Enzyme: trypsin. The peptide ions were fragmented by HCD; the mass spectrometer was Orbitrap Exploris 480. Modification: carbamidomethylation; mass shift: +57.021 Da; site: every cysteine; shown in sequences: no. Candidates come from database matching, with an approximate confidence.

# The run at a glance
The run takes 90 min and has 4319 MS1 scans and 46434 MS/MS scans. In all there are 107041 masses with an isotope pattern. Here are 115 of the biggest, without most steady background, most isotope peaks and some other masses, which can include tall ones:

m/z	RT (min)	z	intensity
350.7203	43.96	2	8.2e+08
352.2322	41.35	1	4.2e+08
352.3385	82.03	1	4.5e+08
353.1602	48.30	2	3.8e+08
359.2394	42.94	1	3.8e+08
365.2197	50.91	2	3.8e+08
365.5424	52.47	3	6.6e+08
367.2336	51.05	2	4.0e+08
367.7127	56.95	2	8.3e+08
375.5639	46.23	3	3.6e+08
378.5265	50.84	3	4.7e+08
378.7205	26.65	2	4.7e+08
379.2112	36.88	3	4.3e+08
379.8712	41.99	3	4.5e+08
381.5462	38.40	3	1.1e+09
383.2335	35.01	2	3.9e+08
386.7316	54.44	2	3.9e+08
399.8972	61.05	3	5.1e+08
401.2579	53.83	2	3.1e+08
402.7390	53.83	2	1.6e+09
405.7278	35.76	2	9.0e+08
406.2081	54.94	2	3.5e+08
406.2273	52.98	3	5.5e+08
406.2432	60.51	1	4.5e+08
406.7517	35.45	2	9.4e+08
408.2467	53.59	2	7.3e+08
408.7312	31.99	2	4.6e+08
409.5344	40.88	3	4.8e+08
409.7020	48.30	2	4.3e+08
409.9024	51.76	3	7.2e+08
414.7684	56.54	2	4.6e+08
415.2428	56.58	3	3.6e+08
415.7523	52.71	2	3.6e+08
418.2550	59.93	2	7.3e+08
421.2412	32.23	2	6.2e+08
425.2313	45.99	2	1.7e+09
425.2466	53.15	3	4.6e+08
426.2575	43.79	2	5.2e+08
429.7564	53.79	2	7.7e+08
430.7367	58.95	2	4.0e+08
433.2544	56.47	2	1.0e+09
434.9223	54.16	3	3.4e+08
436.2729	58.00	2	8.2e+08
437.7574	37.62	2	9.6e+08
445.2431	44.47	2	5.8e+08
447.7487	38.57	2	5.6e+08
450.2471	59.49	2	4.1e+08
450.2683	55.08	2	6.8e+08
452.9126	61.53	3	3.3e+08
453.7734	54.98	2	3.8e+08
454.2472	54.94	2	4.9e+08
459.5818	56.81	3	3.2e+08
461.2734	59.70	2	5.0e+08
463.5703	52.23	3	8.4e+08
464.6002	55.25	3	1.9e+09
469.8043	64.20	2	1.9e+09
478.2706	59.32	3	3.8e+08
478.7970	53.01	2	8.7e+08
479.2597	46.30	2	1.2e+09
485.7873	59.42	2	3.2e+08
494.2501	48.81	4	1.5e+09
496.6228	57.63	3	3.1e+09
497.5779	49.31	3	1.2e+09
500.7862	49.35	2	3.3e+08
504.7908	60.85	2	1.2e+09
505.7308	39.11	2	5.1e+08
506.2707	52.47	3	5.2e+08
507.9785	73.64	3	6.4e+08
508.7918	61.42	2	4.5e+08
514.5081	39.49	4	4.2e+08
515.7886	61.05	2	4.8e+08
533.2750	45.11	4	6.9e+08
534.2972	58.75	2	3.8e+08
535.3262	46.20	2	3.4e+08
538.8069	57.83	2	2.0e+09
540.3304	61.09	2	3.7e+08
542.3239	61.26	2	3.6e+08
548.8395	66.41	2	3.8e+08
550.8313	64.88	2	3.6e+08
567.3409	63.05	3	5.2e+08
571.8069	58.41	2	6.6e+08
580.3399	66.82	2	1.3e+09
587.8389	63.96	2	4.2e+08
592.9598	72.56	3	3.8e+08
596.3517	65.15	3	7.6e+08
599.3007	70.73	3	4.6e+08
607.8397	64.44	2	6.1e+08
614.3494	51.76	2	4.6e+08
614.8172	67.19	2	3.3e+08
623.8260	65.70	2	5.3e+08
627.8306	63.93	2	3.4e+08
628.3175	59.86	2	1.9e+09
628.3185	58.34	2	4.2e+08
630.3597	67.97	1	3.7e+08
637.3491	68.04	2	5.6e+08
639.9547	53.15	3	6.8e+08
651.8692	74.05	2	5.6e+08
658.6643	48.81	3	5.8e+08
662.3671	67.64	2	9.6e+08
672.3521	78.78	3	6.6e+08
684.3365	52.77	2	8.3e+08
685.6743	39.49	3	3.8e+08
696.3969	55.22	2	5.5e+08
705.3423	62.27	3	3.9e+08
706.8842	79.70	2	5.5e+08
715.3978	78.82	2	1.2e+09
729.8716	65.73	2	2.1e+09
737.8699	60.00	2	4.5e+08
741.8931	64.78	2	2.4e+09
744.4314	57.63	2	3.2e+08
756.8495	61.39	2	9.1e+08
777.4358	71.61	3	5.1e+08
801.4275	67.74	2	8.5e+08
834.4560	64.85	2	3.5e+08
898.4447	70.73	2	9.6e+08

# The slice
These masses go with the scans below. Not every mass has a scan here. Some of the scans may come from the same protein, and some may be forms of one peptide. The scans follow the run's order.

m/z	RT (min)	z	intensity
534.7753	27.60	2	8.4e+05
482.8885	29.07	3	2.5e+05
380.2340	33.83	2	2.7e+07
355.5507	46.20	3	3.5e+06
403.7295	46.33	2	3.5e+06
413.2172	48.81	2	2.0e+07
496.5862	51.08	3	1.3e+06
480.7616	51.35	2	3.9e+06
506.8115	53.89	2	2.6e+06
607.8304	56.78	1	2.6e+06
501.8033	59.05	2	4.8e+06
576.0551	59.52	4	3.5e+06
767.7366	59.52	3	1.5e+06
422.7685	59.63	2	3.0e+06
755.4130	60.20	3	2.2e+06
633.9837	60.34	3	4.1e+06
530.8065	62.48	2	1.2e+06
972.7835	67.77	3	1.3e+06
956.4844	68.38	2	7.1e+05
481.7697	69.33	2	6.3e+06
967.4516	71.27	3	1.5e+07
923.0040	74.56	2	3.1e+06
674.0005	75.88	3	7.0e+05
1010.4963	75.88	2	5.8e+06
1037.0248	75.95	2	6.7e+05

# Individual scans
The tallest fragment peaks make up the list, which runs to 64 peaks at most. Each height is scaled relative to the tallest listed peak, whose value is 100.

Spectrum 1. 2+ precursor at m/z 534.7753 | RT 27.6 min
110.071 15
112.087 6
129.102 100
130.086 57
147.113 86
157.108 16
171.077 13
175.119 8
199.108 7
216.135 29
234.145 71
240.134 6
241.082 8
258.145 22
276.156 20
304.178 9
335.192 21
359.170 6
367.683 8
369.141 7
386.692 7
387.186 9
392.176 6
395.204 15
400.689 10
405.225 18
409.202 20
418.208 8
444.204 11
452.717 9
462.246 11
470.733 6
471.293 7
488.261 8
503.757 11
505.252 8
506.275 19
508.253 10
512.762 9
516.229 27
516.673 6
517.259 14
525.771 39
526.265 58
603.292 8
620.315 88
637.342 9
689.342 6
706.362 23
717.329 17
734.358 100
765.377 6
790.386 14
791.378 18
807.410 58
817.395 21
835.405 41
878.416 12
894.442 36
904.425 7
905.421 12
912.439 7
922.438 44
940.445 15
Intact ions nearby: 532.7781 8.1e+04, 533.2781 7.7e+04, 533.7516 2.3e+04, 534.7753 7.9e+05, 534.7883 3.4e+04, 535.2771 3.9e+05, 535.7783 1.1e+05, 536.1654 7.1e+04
What each peak is:
mz,ion
112.087,R-NH3 immonium
129.102,y1-H2O
130.086,y1-NH3
147.113,y1
216.135,y2-H2O
234.145,y2
304.178,b2
335.192,y3
359.170,b6-NH3²⁺
367.683,b6²⁺
405.225,b3
409.202,b7-H2O²⁺
418.208,b7²⁺
452.717,b8-H2O²⁺
488.261,b4-H2O
506.275,b4
525.771,p-H2O²⁺
526.265,p-NH3²⁺
603.292,b5-NH3
620.315,b5
706.362,a6
717.329,b6-NH3
734.358,b6
765.377,y7
807.410,a7
817.395,b7-H2O
835.405,b7
894.442,a8
904.425,b8-H2O
912.439,y8
922.438,b8
Peptide matches: {"RFTTNNTSK": "99%"}

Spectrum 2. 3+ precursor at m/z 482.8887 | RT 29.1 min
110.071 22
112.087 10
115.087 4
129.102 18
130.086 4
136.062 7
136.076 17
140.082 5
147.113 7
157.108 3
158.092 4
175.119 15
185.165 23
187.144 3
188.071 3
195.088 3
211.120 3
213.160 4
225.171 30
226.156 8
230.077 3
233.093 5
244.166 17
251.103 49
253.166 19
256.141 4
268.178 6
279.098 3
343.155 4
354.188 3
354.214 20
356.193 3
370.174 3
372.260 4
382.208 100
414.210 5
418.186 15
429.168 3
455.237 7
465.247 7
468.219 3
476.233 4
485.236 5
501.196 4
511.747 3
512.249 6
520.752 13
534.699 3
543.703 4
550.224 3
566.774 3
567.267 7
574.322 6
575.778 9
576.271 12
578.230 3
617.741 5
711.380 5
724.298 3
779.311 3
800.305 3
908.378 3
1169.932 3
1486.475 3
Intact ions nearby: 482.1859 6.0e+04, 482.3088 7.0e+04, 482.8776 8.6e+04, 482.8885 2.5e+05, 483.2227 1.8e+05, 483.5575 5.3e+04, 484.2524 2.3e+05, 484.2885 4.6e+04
What each peak is:
mz,ion
110.071,H immonium
129.102,y1-H2O
130.086,y1-NH3
136.076,Y immonium
147.113,y1
226.156,y2-H2O
244.166,y2
251.103,a2
279.098,b2
356.193,y6²⁺
372.260,y3
468.219,int. HSDK
476.233,y8-H2O²⁺
485.236,y8²⁺
511.747,y9-H2O²⁺
520.752,y9²⁺
574.322,y5
575.778,y10-H2O²⁺
576.271,y10-NH3²⁺
711.380,y6
Peptide matches: {"DYQAEEHSDKPK": "99%"}

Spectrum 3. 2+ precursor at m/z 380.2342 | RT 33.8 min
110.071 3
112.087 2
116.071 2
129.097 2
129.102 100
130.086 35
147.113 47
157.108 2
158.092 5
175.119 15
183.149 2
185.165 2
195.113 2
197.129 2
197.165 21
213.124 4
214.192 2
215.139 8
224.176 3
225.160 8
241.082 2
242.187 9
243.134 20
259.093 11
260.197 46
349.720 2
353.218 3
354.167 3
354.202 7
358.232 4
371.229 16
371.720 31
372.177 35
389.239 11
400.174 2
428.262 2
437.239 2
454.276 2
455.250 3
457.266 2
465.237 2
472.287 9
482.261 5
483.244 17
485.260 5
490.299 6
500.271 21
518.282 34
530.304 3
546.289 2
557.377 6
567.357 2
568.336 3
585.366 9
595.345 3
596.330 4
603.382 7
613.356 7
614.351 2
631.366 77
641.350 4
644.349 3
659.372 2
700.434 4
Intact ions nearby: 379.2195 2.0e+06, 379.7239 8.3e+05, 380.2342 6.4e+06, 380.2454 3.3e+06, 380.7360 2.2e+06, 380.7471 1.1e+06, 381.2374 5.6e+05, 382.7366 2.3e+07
What each peak is:
mz,ion
129.102,a2
130.086,y1-NH3
147.113,y1
197.129,int. LT-H2O
215.139,int. LT
242.187,a3
243.134,int. EL
260.197,y2
353.218,b4-H2O
371.229,b4
371.720,p-NH3²⁺
389.239,y3
457.266,int. LTEL
482.261,b5-H2O
500.271,b5
585.366,y5-H2O
595.345,b6-H2O
613.356,b6
Peptide matches: {"VGLTELK": "30%", "SILGEIK": "10%"}

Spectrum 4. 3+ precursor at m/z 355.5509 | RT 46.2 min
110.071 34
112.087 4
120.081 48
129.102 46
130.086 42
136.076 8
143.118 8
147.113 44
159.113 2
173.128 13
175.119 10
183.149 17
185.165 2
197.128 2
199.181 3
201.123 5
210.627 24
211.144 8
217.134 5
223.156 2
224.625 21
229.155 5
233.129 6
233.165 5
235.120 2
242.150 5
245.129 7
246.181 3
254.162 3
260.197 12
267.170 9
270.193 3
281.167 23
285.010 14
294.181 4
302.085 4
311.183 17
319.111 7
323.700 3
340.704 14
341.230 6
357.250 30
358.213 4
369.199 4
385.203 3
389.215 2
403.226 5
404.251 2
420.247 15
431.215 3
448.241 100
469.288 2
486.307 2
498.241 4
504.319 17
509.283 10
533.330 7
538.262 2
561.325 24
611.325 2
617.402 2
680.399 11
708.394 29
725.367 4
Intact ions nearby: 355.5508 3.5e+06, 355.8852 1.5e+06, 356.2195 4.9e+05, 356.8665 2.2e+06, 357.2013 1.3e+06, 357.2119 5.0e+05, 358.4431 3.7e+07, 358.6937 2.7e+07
What each peak is:
mz,ion
110.071,H immonium
112.087,R-NH3 immonium
120.081,F immonium
129.102,y1-H2O
130.086,y1-NH3
147.113,y1
183.149,int. PL-CO
211.144,int. PL
217.134,int. FP-CO
224.625,b4²⁺
245.129,int. FP
254.162,b2
260.197,y2
281.167,b5²⁺
311.183,b3
357.250,y3
358.213,int. IFP
403.226,b7²⁺
420.247,a4
431.215,b4-NH3
448.241,b4
486.307,y4-H2O
504.319,y4
533.330,a5
561.325,b5
617.402,y5
680.399,a6
708.394,b6
Peptide matches: {"RPGHIFPLK": "99%"}

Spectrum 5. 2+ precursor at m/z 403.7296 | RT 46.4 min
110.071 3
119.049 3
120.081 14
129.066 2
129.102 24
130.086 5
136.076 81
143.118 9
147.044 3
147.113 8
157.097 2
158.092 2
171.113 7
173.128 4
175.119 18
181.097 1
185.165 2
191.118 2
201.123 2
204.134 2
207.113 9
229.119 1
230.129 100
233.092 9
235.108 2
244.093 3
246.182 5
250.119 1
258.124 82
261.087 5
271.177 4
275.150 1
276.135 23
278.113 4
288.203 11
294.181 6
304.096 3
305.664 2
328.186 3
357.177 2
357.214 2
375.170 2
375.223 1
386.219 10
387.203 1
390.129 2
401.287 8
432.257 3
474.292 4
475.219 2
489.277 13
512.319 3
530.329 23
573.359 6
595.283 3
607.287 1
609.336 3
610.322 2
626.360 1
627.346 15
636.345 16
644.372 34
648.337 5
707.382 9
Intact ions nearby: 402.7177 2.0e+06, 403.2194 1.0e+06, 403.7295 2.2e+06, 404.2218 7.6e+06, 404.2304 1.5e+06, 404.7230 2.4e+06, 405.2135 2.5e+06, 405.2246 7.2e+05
What each peak is:
mz,ion
120.081,F immonium
143.118,a2
158.092,y1-NH3
171.113,b2
175.119,y1
432.257,y4
489.277,y5
636.345,y6
707.382,y7
Peptide matches: {"VAFGSVAR": "90%"}

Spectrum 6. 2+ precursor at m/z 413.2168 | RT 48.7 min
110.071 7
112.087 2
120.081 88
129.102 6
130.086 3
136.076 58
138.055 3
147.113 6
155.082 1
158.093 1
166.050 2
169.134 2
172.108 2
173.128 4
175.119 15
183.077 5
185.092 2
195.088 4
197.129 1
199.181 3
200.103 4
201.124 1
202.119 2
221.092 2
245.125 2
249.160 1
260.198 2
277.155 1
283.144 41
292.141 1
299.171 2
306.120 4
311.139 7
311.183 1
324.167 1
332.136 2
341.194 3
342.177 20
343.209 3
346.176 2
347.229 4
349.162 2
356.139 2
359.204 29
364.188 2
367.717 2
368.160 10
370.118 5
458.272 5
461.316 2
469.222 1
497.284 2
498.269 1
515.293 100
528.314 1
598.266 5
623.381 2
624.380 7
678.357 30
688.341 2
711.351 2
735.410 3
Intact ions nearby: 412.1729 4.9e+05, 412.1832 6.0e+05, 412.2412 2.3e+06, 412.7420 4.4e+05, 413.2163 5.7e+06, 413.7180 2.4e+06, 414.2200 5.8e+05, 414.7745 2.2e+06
What each peak is:
mz,ion
112.087,R-NH3 immonium
120.081,F immonium
136.076,Y immonium
158.093,y1-NH3
169.134,int. VP-CO
175.119,y1
185.092,int. PS
197.129,int. VP
221.092,int. YG
245.125,y2-NH3
283.144,a2
311.139,b2
341.194,y3-H2O
342.177,y3-NH3
359.204,y3
368.160,b3
458.272,y4
497.284,y5-H2O
498.269,y5-NH3
515.293,y5
678.357,y6
Peptide matches: {"FYGVPSR": "99%"}

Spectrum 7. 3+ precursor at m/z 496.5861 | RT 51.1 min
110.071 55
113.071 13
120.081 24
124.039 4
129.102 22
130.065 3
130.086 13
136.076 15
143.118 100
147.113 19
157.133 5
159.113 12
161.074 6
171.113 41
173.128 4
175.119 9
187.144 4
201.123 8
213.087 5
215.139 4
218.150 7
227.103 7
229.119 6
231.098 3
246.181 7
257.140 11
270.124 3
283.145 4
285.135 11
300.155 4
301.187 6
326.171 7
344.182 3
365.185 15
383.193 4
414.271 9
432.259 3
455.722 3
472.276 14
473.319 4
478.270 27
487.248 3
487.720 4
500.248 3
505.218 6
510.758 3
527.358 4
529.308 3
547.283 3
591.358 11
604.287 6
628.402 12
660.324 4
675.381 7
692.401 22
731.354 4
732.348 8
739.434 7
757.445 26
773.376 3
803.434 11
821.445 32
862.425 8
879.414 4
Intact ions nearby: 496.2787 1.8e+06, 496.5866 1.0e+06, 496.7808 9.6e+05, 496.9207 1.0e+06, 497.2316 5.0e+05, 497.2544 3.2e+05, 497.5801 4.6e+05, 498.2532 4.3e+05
What each peak is:
mz,ion
110.071,H immonium
120.081,F immonium
129.102,y1-H2O
130.086,y1-NH3
136.076,Y immonium
147.113,y1
246.181,y2
257.140,a2
285.135,b2
326.171,int. PEV
472.276,y4
505.218,b4
604.287,b5
732.348,b6
879.414,b7
Peptide matches: {"HFYGVQFHPEVK": "99%"}
Likely interfering peptide: AVETILM(+15.99)AK, 2+, precursor 496.28. Ions: b2 171.113, y2 218.150, b3 300.155, y3 365.185, y4 478.270, y5 591.358, y6 692.401, y7 821.445

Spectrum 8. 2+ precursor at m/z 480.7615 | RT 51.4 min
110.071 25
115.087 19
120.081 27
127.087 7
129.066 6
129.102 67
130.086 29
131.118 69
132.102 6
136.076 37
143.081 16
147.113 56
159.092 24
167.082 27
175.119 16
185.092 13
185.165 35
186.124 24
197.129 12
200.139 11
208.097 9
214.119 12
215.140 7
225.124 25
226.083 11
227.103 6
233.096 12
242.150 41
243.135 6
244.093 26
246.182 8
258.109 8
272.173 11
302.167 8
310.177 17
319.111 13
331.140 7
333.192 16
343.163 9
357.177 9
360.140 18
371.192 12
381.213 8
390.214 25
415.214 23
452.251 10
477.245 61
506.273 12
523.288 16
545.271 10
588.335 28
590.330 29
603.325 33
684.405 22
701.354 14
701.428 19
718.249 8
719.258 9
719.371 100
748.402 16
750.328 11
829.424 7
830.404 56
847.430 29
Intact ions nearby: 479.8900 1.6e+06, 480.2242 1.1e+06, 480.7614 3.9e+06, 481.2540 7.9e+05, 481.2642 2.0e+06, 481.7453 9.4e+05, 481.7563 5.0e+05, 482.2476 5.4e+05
What each peak is:
mz,ion
129.102,y1-H2O
130.086,y1-NH3
147.113,y1
159.092,W immonium
215.140,int. EI-CO
225.124,b2-NH3
242.150,b2
243.135,int. EI
258.109,int. QE
331.140,int. SGW
333.192,y2
371.192,b3
390.214,y3
415.214,y7-H2O²⁺
477.245,y4
590.330,y5
719.371,y6
829.424,y7-H2O
830.404,y7-NH3
847.430,y7
Peptide matches: {"LQEISGWK": "99%"}

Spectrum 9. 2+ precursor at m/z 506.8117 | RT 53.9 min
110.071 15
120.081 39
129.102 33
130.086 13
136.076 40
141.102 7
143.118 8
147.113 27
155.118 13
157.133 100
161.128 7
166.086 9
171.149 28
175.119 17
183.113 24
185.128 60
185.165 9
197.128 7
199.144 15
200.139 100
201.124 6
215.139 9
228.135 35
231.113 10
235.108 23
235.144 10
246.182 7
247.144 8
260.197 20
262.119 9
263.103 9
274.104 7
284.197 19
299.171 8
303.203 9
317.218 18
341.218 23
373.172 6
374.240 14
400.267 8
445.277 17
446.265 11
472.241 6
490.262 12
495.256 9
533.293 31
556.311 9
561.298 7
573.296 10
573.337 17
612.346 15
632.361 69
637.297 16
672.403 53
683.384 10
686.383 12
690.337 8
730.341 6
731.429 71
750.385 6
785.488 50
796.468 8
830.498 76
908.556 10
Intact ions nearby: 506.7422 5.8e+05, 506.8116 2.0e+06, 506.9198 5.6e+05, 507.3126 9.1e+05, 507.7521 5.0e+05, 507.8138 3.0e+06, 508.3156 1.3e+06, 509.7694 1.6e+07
What each peak is:
mz,ion
129.102,y1-H2O
130.086,y1-NH3
147.113,y1
157.133,a2
185.128,b2
260.197,y2
374.240,y3
Peptide matches: {"ALPQKTNLK": "60%"}

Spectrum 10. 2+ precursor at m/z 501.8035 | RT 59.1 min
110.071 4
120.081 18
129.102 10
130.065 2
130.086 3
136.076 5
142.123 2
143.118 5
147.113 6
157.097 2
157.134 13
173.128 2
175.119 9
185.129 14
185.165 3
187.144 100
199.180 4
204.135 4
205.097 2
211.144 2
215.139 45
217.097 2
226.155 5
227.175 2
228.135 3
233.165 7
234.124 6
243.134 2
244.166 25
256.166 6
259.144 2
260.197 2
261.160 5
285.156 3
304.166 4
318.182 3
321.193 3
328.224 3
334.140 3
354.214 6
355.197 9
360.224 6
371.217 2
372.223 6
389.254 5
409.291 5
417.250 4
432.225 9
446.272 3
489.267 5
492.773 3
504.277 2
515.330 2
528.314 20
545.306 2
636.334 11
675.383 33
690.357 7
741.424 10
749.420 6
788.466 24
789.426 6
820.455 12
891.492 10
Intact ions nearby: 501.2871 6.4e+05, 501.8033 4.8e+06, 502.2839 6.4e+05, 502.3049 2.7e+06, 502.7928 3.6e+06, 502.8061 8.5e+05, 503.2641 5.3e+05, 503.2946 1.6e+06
What each peak is:
mz,ion
120.081,F immonium
129.102,y1-H2O
130.086,y1-NH3
147.113,y1
157.097,int. GV
187.144,a2
199.180,int. LI-CO
205.097,int. FG
215.139,b2
226.155,y2-H2O
227.175,int. LI
228.135,int. VQ
233.165,int. IF-CO
244.166,y2
261.160,int. IF
285.156,int. GVQ
304.166,int. FGV
318.182,int. IFG
328.224,b3
354.214,y3-H2O
355.197,y3-NH3
372.223,y3
417.250,int. IFGV
432.225,int. FGVQ
528.314,y5
675.383,y6
741.424,b7-H2O
788.466,y7
Peptide matches: {"TLIFGVQPK": "99%"}

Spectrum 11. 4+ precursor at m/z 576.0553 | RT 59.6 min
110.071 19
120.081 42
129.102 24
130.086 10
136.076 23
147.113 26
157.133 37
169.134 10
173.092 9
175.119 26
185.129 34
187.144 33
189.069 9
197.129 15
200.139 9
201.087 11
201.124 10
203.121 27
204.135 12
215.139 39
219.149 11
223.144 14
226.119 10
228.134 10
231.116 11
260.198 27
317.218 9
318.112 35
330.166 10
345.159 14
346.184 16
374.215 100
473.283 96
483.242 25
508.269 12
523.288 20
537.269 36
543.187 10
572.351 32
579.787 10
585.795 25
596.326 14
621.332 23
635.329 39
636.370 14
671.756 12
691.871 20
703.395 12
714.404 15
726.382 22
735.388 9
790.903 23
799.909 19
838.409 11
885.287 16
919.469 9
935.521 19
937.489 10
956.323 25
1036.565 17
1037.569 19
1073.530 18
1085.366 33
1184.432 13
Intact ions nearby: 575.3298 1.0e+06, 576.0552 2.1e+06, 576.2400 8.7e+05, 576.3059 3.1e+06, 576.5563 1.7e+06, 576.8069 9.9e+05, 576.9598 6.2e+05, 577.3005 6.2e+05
What each peak is:
mz,ion
110.071,H immonium
157.133,int. IA-CO
169.134,int. PV-CO
175.119,y1
185.129,int. IA
197.129,int. PV
200.139,int. NI-CO
201.124,int. LS
203.121,a2
228.134,int. NI
231.116,b2
330.166,int. LSE
345.159,b3
374.215,y4
473.283,y5
508.269,y10-NH3²⁺
537.269,b10²⁺
572.351,y6
585.795,b11²⁺
635.329,b12²⁺
691.871,b13²⁺
703.395,y7
726.382,b14-H2O²⁺
735.388,b14²⁺
790.903,b15-H2O²⁺
799.909,b15²⁺
919.469,y9
1073.530,b10
Peptide matches: {"MVNIAVHGHNPVLSEMVVGAAR": "99%"}

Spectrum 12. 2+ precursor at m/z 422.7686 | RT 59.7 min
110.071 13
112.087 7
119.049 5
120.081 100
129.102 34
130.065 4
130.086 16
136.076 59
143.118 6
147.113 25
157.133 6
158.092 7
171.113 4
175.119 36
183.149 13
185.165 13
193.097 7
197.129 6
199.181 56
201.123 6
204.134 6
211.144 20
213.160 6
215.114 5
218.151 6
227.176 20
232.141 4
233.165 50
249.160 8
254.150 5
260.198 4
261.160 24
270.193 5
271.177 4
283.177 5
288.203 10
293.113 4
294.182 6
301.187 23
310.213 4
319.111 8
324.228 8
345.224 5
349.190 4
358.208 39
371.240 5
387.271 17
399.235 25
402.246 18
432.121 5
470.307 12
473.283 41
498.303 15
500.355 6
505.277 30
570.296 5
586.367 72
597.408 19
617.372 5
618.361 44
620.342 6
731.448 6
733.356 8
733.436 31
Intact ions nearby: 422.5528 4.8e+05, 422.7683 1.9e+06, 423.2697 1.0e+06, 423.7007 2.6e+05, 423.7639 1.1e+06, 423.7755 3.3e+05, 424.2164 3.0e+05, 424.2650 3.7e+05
What each peak is:
mz,ion
120.081,F immonium
129.102,y1-H2O
130.086,y1-NH3
147.113,y1
199.181,a2
204.134,y2
227.176,b2
283.177,y3-H2O
301.187,y3
358.208,y4
505.277,y5
618.361,y6
731.448,y7
Peptide matches: {"LILFGPGK": "35%", "LIIFGPGK": "30%", "LLIFGPGK": "30%"}

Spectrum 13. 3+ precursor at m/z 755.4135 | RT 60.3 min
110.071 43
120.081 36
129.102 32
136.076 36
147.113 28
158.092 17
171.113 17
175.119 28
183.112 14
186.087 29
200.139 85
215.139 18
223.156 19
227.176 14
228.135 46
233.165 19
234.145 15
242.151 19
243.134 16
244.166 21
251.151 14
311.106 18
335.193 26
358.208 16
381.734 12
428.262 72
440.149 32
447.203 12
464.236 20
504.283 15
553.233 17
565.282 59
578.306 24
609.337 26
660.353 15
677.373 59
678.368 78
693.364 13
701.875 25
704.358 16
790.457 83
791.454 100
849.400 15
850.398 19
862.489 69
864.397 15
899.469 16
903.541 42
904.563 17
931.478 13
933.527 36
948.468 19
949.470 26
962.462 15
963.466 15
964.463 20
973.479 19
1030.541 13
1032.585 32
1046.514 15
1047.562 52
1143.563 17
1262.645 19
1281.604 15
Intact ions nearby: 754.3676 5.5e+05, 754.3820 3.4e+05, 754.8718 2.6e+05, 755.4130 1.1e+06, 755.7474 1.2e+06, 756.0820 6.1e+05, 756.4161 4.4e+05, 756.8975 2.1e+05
What each peak is:
mz,ion
110.071,H immonium
129.102,y1-H2O
147.113,y1
158.092,int. NA-CO
186.087,int. NA
200.139,int. QV-CO
215.139,int. LT
227.176,int. LL
228.135,int. QV
234.145,y2
242.151,b2
243.134,int. LE
335.193,y3
464.236,y4
565.282,y5
578.306,b5
609.337,b11²⁺
660.353,b6-NH3
677.373,b6
678.368,y6
693.364,b13-NH3²⁺
701.875,b13²⁺
790.457,b7
791.454,y7
862.489,y8
903.541,b8
933.527,y9
1030.541,y10-NH3
1032.585,b9
1047.562,y10
Peptide matches: {"LQAHQVLLENANAALLTETSK": "99%"}

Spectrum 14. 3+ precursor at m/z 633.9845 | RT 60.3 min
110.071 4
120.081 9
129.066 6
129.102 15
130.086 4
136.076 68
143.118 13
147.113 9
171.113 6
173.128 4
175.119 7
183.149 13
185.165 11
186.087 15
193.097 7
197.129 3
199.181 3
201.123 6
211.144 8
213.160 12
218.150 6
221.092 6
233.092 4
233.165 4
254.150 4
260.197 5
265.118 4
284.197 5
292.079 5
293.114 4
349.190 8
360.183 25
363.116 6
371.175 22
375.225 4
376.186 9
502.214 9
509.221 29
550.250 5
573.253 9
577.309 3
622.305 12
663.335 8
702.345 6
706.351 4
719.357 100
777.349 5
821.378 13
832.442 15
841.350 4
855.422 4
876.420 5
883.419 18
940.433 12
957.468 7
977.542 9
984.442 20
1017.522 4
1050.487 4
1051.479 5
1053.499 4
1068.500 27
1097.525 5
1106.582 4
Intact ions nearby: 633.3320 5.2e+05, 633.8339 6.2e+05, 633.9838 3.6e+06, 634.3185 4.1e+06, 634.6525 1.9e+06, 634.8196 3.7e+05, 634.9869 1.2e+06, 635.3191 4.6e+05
What each peak is:
mz,ion
129.102,y1-H2O
130.086,y1-NH3
136.076,Y immonium
143.118,int. LG-CO
147.113,y1
171.113,int. LG
183.149,int. LP-CO
186.087,int. GQ
193.097,int. GY-CO
201.123,y2-NH3
211.144,int. LP
218.150,y2
221.092,int. GY
265.118,int. YE-CO
292.079,int. CM
293.114,int. YE
349.190,y3
360.183,y6²⁺
363.116,int. CMA
371.175,int. PIC
502.214,int. PICM
509.221,y4
550.250,b4
573.253,int. PICMA
622.305,y5
663.335,b5
702.345,b6-H2O
719.357,y6
832.442,y7
855.422,a7
883.419,b7
940.433,b8
1017.522,y9
1050.487,b9-H2O
1051.479,b9-NH3
1068.500,b9
Peptide matches: {"KYEELGYGQLPICMAK": "99%"}

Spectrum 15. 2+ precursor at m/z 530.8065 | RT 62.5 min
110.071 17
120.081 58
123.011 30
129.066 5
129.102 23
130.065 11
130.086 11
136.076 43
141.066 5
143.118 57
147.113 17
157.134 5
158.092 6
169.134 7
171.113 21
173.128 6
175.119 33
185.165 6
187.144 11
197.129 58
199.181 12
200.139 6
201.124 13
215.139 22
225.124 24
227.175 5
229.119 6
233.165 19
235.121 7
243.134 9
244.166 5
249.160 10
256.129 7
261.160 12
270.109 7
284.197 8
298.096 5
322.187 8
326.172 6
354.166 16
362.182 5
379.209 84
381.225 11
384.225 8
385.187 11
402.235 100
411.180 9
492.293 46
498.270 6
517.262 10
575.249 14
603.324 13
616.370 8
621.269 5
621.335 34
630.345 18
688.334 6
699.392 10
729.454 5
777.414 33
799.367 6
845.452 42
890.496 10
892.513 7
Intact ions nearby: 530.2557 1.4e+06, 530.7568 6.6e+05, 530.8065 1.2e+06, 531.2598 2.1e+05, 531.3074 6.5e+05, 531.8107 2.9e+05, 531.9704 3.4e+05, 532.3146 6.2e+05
What each peak is:
mz,ion
120.081,F immonium
129.102,y1-H2O
130.086,y1-NH3
143.118,a2
147.113,y1
171.113,b2
256.129,int. PGT
270.109,int. DPG
284.197,b3
326.172,int. IDP
384.225,y4-H2O
402.235,y4
517.262,y5
630.345,y6
777.414,y7
890.496,y8
Peptide matches: {"GIIFIDPGTK": "99%"}

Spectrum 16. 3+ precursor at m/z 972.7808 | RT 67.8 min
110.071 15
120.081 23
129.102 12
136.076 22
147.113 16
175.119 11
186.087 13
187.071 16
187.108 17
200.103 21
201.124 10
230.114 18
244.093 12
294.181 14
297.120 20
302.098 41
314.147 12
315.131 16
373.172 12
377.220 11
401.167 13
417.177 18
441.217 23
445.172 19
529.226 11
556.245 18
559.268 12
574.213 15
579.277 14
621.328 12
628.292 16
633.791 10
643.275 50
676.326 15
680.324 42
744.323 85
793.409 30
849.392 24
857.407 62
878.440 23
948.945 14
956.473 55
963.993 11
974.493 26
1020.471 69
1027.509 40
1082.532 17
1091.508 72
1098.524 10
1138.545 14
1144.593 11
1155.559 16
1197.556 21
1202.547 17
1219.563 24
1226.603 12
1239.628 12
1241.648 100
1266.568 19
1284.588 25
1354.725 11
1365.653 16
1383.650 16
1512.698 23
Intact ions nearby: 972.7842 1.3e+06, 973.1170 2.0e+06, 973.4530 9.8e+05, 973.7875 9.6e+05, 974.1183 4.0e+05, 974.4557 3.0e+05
What each peak is:
mz,ion
110.071,H immonium
120.081,F immonium
129.102,y1-H2O
136.076,Y immonium
147.113,y1
186.087,int. NA
187.071,b2
187.108,int. SV
200.103,int. AQ
244.093,int. EN
294.181,y2
297.120,int. ENA-H2O
302.098,b3
314.147,int. NAQ
315.131,int. ENA
373.172,a4
377.220,y3-CH4SO
401.167,b4
441.217,y3
529.226,b5
556.245,y4
579.277,y5-CH4SO
628.292,b6
633.791,b12-H2O²⁺
643.275,y5
680.324,y6-CH4SO
744.323,y6
793.409,y7-CH4SO
849.392,b16²⁺
857.407,y7
878.440,b8
948.945,b18²⁺
956.473,y8-CH4SO
1020.471,y8
1027.509,y9-CH4SO
1082.532,b10
1091.508,y9
1197.556,b11
1202.547,y10-NH3
1219.563,y10
1226.603,y11-CH4SO
1266.568,b12-H2O
1284.588,b12
1383.650,b13
1512.698,b14
Peptide matches: {"GEDVQVLHGFDSVENAQAYLTSDM(+15.99)FK": "99%"}

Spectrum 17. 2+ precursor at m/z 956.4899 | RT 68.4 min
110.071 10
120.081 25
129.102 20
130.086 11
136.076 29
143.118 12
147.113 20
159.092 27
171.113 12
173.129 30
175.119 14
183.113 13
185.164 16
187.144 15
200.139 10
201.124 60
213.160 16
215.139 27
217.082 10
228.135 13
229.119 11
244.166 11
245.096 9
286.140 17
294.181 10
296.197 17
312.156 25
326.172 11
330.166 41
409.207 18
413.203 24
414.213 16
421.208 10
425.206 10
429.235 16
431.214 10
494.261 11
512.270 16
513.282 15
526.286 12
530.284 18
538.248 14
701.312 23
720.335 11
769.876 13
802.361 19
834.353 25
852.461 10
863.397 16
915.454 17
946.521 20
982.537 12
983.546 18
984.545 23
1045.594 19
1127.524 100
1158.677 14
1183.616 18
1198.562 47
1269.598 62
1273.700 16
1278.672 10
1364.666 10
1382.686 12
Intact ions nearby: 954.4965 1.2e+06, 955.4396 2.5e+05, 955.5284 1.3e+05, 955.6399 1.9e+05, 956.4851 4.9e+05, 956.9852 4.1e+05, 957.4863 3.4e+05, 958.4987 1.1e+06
What each peak is:
mz,ion
120.081,F immonium
129.102,y1-H2O
130.086,y1-NH3
136.076,Y immonium
147.113,y1
173.129,a2
183.113,b2-H2O
187.144,int. TL-CO
201.124,b2
215.139,int. TL
217.082,int. DT
229.119,int. LD
294.181,y2
296.197,b3-H2O
312.156,int. TLD-H2O
326.172,int. PDL
330.166,int. TLD
409.207,y3
429.235,b4
431.214,int. TLDT
512.270,b5-H2O
530.284,b5
538.248,y4
701.312,y5
802.361,y6
915.454,y7
1127.524,y9
1198.562,y10
1269.598,y11
1364.666,y12-H2O
1382.686,y12
Peptide matches: {"VTLDTIAAPDLTYEDFK": "90%"}

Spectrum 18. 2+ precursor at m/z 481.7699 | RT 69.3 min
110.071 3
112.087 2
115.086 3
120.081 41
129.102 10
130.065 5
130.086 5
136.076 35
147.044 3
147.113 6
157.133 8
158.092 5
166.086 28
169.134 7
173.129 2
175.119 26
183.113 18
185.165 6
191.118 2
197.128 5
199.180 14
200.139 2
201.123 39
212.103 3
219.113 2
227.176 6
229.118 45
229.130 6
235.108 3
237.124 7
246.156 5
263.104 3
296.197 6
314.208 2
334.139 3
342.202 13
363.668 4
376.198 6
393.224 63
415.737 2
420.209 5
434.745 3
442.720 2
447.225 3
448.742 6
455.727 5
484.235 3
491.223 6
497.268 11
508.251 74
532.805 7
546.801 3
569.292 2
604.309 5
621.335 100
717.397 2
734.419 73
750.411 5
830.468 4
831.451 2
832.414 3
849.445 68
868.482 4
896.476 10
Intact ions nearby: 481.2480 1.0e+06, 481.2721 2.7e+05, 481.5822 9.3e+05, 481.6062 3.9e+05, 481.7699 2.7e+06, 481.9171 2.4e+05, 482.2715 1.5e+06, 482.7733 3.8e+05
What each peak is:
mz,ion
112.087,R-NH3 immonium
120.081,F immonium
158.092,y1-NH3
175.119,y1
191.118,int. FA-CO
199.180,int. IL-CO
201.123,a2
219.113,int. FA
227.176,int. IL
229.118,b2
229.130,y2-NH3
235.108,int. DF-CO
246.156,y2
263.104,int. DF
314.208,a3
334.139,int. DFA
342.202,b3
376.198,y3-NH3
393.224,y3
447.225,int. LDFA
491.223,y4-NH3
508.251,y4
604.309,y5-NH3
621.335,y5
717.397,y6-NH3
734.419,y6
832.414,y7-NH3
849.445,y7
Peptide matches: {"LDILDFAR": "99%"}

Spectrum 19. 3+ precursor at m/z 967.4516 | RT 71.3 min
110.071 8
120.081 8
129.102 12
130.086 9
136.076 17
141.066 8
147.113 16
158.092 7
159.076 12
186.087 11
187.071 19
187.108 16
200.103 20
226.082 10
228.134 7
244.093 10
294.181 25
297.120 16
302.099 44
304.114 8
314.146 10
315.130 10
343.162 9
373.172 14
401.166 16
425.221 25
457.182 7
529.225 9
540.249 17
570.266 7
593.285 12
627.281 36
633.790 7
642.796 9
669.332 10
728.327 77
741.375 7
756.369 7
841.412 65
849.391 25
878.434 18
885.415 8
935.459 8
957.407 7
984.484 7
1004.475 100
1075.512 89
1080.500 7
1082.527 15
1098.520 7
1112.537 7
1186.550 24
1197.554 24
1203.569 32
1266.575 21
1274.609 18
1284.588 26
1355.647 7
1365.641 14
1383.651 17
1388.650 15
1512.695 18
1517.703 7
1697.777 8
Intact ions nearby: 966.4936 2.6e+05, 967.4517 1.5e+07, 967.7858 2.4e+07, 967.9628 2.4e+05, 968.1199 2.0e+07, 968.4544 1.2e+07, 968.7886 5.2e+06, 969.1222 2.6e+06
Against scan 16, the neutral mass is about 15.99 Da lighter. Shared peaks include scan 16's b10, b11, b12, b13, b14, b16²⁺, y1 and y2. Moved by the same mass: scan 16's y3 to 425.221, y4 to 540.249, y5 to 627.281, y6 to 728.327, y7 to 841.412.
What each peak is:
mz,ion
110.071,H immonium
120.081,F immonium
129.102,y1-H2O
130.086,y1-NH3
136.076,Y immonium
147.113,y1
158.092,int. NA-CO
159.076,a2
186.087,int. NA
187.071,b2
187.108,int. SV
200.103,int. AQ
226.082,int. EN-H2O
228.134,int. VQ
244.093,int. EN
294.181,y2
297.120,int. ENA-H2O
302.099,b3
304.114,int. TSD
314.146,y5²⁺
315.130,int. ENA
343.162,int. DVQ
373.172,a4
401.166,b4
425.221,y3
457.182,int. HGFD
529.225,b5
540.249,y4
593.285,y10-H2O²⁺
627.281,y5
633.790,b12-H2O²⁺
642.796,b12²⁺
728.327,y6
741.375,b7
841.412,y7
849.391,b16²⁺
878.434,b8
935.459,b9
1004.475,y8
1075.512,y9
1082.527,b10
1197.554,b11
1203.569,y10
1266.575,b12-H2O
1274.609,y11
1284.588,b12
1365.641,b13-H2O
1383.651,b13
1388.650,y12
1512.695,b14
1517.703,y13
1697.777,b16
Peptide matches: {"GEDVQVLHGFDSVENAQAYLTSDMFK": "99%"}

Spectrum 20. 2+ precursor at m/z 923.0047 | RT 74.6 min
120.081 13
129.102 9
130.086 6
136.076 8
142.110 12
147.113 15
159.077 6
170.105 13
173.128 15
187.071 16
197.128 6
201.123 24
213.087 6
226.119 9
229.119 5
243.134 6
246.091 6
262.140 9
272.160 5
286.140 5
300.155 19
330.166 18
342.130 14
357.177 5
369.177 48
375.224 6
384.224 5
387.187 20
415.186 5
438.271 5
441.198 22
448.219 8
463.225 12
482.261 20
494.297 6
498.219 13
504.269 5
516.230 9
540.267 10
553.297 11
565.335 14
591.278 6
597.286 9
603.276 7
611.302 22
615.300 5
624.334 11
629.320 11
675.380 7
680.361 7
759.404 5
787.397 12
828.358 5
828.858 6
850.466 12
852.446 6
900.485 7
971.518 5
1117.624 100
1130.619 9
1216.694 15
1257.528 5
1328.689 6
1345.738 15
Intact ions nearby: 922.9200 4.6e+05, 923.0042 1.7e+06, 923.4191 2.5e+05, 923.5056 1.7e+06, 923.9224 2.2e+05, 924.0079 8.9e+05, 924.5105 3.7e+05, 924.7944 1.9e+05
What each peak is:
mz,ion
129.102,y1-H2O
130.086,y1-NH3
136.076,Y immonium
147.113,y1
159.077,a2
187.071,b2
197.128,int. VP
201.123,y2-NH3
229.119,int. EV
243.134,int. IE
272.160,a3
286.140,int. GLD
300.155,b3
330.166,int. SIE
357.177,int. AGLD
369.177,b4-H2O
387.187,b4
438.271,int. PVAGL
482.261,b5-H2O
494.297,y4
553.297,int. PVAGLD
565.335,y5
611.302,b6-H2O
629.320,b6
680.361,y6
850.466,y8
1117.624,y11
1216.694,y12
1345.738,y13
Peptide matches: {"DAISIEVPVAGLDAYLAK": "99%"}

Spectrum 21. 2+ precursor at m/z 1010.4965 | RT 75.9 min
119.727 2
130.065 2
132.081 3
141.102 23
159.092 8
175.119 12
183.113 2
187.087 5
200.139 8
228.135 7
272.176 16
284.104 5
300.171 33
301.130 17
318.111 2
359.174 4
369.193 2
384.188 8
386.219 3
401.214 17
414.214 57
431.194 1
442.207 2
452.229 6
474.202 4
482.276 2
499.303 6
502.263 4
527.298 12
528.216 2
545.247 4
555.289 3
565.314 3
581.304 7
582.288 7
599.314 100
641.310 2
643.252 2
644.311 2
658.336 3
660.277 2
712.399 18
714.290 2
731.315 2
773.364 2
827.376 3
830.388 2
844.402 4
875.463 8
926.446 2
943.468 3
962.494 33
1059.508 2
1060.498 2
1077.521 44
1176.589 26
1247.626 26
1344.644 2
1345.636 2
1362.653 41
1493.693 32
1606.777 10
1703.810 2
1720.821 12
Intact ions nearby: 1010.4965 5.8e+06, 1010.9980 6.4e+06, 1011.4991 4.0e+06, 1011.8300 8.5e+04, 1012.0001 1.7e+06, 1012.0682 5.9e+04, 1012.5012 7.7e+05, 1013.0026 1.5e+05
What each peak is:
mz,ion
159.092,W immonium
175.119,y1
200.139,int. NL-CO
228.135,int. NL
272.176,a2
300.171,b2
301.130,int. WN
318.111,int. MDA
359.174,int. NLM
384.188,y3-NH3
386.219,a3
401.214,y3
414.214,b3
431.194,int. LMDA
474.202,int. NLMD
499.303,a4
502.263,y4
527.298,b4
581.304,y5-H2O
582.288,y5-NH3
599.314,y5
641.310,b5-NH3
658.336,b5
712.399,y6
773.364,b6
827.376,b7-NH3
844.402,b7
875.463,y7
926.446,b8-NH3
943.468,b8
962.494,y8
1059.508,y9-H2O
1060.498,y9-NH3
1077.521,y9
1176.589,y10
1247.626,y11
1344.644,y12-H2O
1345.636,y12-NH3
1362.653,y12
1493.693,y13
1606.777,y14
1720.821,y15
Peptide matches: {"IWNLMDAVDSYIPTPER": "99%"}

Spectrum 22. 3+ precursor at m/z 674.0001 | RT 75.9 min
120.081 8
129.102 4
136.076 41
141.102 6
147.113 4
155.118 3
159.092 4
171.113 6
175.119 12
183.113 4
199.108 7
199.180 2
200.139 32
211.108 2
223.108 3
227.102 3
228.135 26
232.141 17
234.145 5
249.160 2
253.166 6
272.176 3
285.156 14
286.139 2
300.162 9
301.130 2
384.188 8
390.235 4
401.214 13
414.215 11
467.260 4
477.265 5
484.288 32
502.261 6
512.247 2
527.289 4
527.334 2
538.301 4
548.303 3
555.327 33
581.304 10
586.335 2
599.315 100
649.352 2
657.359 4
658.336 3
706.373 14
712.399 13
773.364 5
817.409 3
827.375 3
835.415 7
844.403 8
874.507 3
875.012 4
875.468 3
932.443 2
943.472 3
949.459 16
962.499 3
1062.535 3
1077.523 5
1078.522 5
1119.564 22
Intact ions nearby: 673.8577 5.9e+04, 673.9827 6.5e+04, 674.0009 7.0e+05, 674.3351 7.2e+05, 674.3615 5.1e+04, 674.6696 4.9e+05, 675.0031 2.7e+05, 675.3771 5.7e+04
The same neutral mass as scan 21, at another charge and at about the same time. Shared peaks include that scan's y1, y3, y4, y5, y6, y7, y8 and y9.
What each peak is:
mz,ion
136.076,Y immonium
159.092,W immonium
171.113,int. AV
175.119,y1
199.108,int. PT
200.139,int. NL-CO
227.102,int. PE
228.135,int. NL
272.176,a2
286.139,int. DAV
300.162,y5²⁺
301.130,int. WN
384.188,y3-NH3
401.214,y3
414.215,b3
502.261,y4
581.304,y5-H2O
599.315,y5
658.336,b5
712.399,y6
773.364,b6
827.375,b7-NH3
844.403,b7
875.468,y7
943.472,b8
962.499,y8
1077.523,y9
1078.522,y9 iso1
Peptide matches: {"IWNLMDAVDSYIPTPER": "95%"}

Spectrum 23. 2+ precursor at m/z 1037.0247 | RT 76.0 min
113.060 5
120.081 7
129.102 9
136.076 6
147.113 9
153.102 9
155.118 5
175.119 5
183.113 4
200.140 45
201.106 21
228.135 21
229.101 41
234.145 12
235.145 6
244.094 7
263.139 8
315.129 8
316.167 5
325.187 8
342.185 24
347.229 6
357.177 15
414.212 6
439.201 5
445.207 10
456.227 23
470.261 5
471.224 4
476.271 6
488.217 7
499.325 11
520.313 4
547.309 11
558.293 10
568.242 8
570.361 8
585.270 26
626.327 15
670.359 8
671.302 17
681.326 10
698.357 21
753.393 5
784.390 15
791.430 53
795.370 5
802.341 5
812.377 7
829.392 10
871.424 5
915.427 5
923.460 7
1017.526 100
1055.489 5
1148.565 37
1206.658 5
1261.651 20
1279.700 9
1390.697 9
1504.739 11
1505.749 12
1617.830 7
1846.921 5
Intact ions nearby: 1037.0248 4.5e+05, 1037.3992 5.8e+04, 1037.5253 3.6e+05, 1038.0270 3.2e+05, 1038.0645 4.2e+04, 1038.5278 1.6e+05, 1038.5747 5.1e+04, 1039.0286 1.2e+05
What each peak is:
mz,ion
120.081,F immonium
129.102,y1-H2O
147.113,y1
200.140,a2
201.106,int. PM-CO
228.135,b2
229.101,int. PM
234.145,y2
244.094,int. NE
316.167,int. PFA
325.187,b3
342.185,int. IPM
347.229,y3
357.177,int. LNE
439.201,b4-NH3
445.207,int. Q(+0.98)PFA
456.227,b4
470.261,int. LNEL
471.224,int. ELMP
476.271,y4
488.217,int. MLNE
547.309,y5
558.293,int. PFAEI
585.270,int. PMLNE
671.302,int. PQ(+0.98)PFAE
698.357,int. PMLNEL
791.430,y7
795.370,b7-NH3
923.460,y16²⁺
1017.526,y9
1148.565,y10
1261.651,y11
1390.697,y12
1504.739,y13
1505.749,y13 iso1
1617.830,y14
Peptide matches: {"NIPMLNELMPQ(+0.98)PFAEISK": "98%"}

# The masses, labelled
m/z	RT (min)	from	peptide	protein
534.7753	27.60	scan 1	RFTTNNTSK	-
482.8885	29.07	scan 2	DYQAEEHSDKPK	-
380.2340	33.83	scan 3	VGLTELK (only a guess)	-
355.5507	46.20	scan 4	RPGHIFPLK	-
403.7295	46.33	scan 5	VAFGSVAR	-
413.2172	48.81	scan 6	FYGVPSR	-
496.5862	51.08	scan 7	HFYGVQFHPEVK	-
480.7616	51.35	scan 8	LQEISGWK	-
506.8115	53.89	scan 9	ALPQKTNLK (uncertain)	-
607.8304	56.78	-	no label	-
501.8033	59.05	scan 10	TLIFGVQPK	-
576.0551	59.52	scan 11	MVNIAVHGHNPVLSEMVVGAAR	-
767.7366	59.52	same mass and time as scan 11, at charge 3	MVNIAVHGHNPVLSEMVVGAAR	-
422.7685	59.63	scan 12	LILFGPGK (I or L uncertain)	tatA
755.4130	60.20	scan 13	LQAHQVLLENANAALLTETSK	-
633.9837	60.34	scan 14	KYEELGYGQLPICMAK	-
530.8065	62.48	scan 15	GIIFIDPGTK	-
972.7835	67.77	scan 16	GEDVQVLHGFDSVENAQAYLTSDM(+15.99)FK	-
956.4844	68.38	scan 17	VTLDTIAAPDLTYEDFK	-
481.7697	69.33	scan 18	LDILDFAR	-
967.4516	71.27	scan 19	GEDVQVLHGFDSVENAQAYLTSDMFK	-
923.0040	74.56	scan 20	DAISIEVPVAGLDAYLAK	-
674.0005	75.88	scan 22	IWNLMDAVDSYIPTPER	-
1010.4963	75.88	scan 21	IWNLMDAVDSYIPTPER	-
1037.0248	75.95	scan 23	NIPMLNELMPQ(+0.98)PFAEISK	-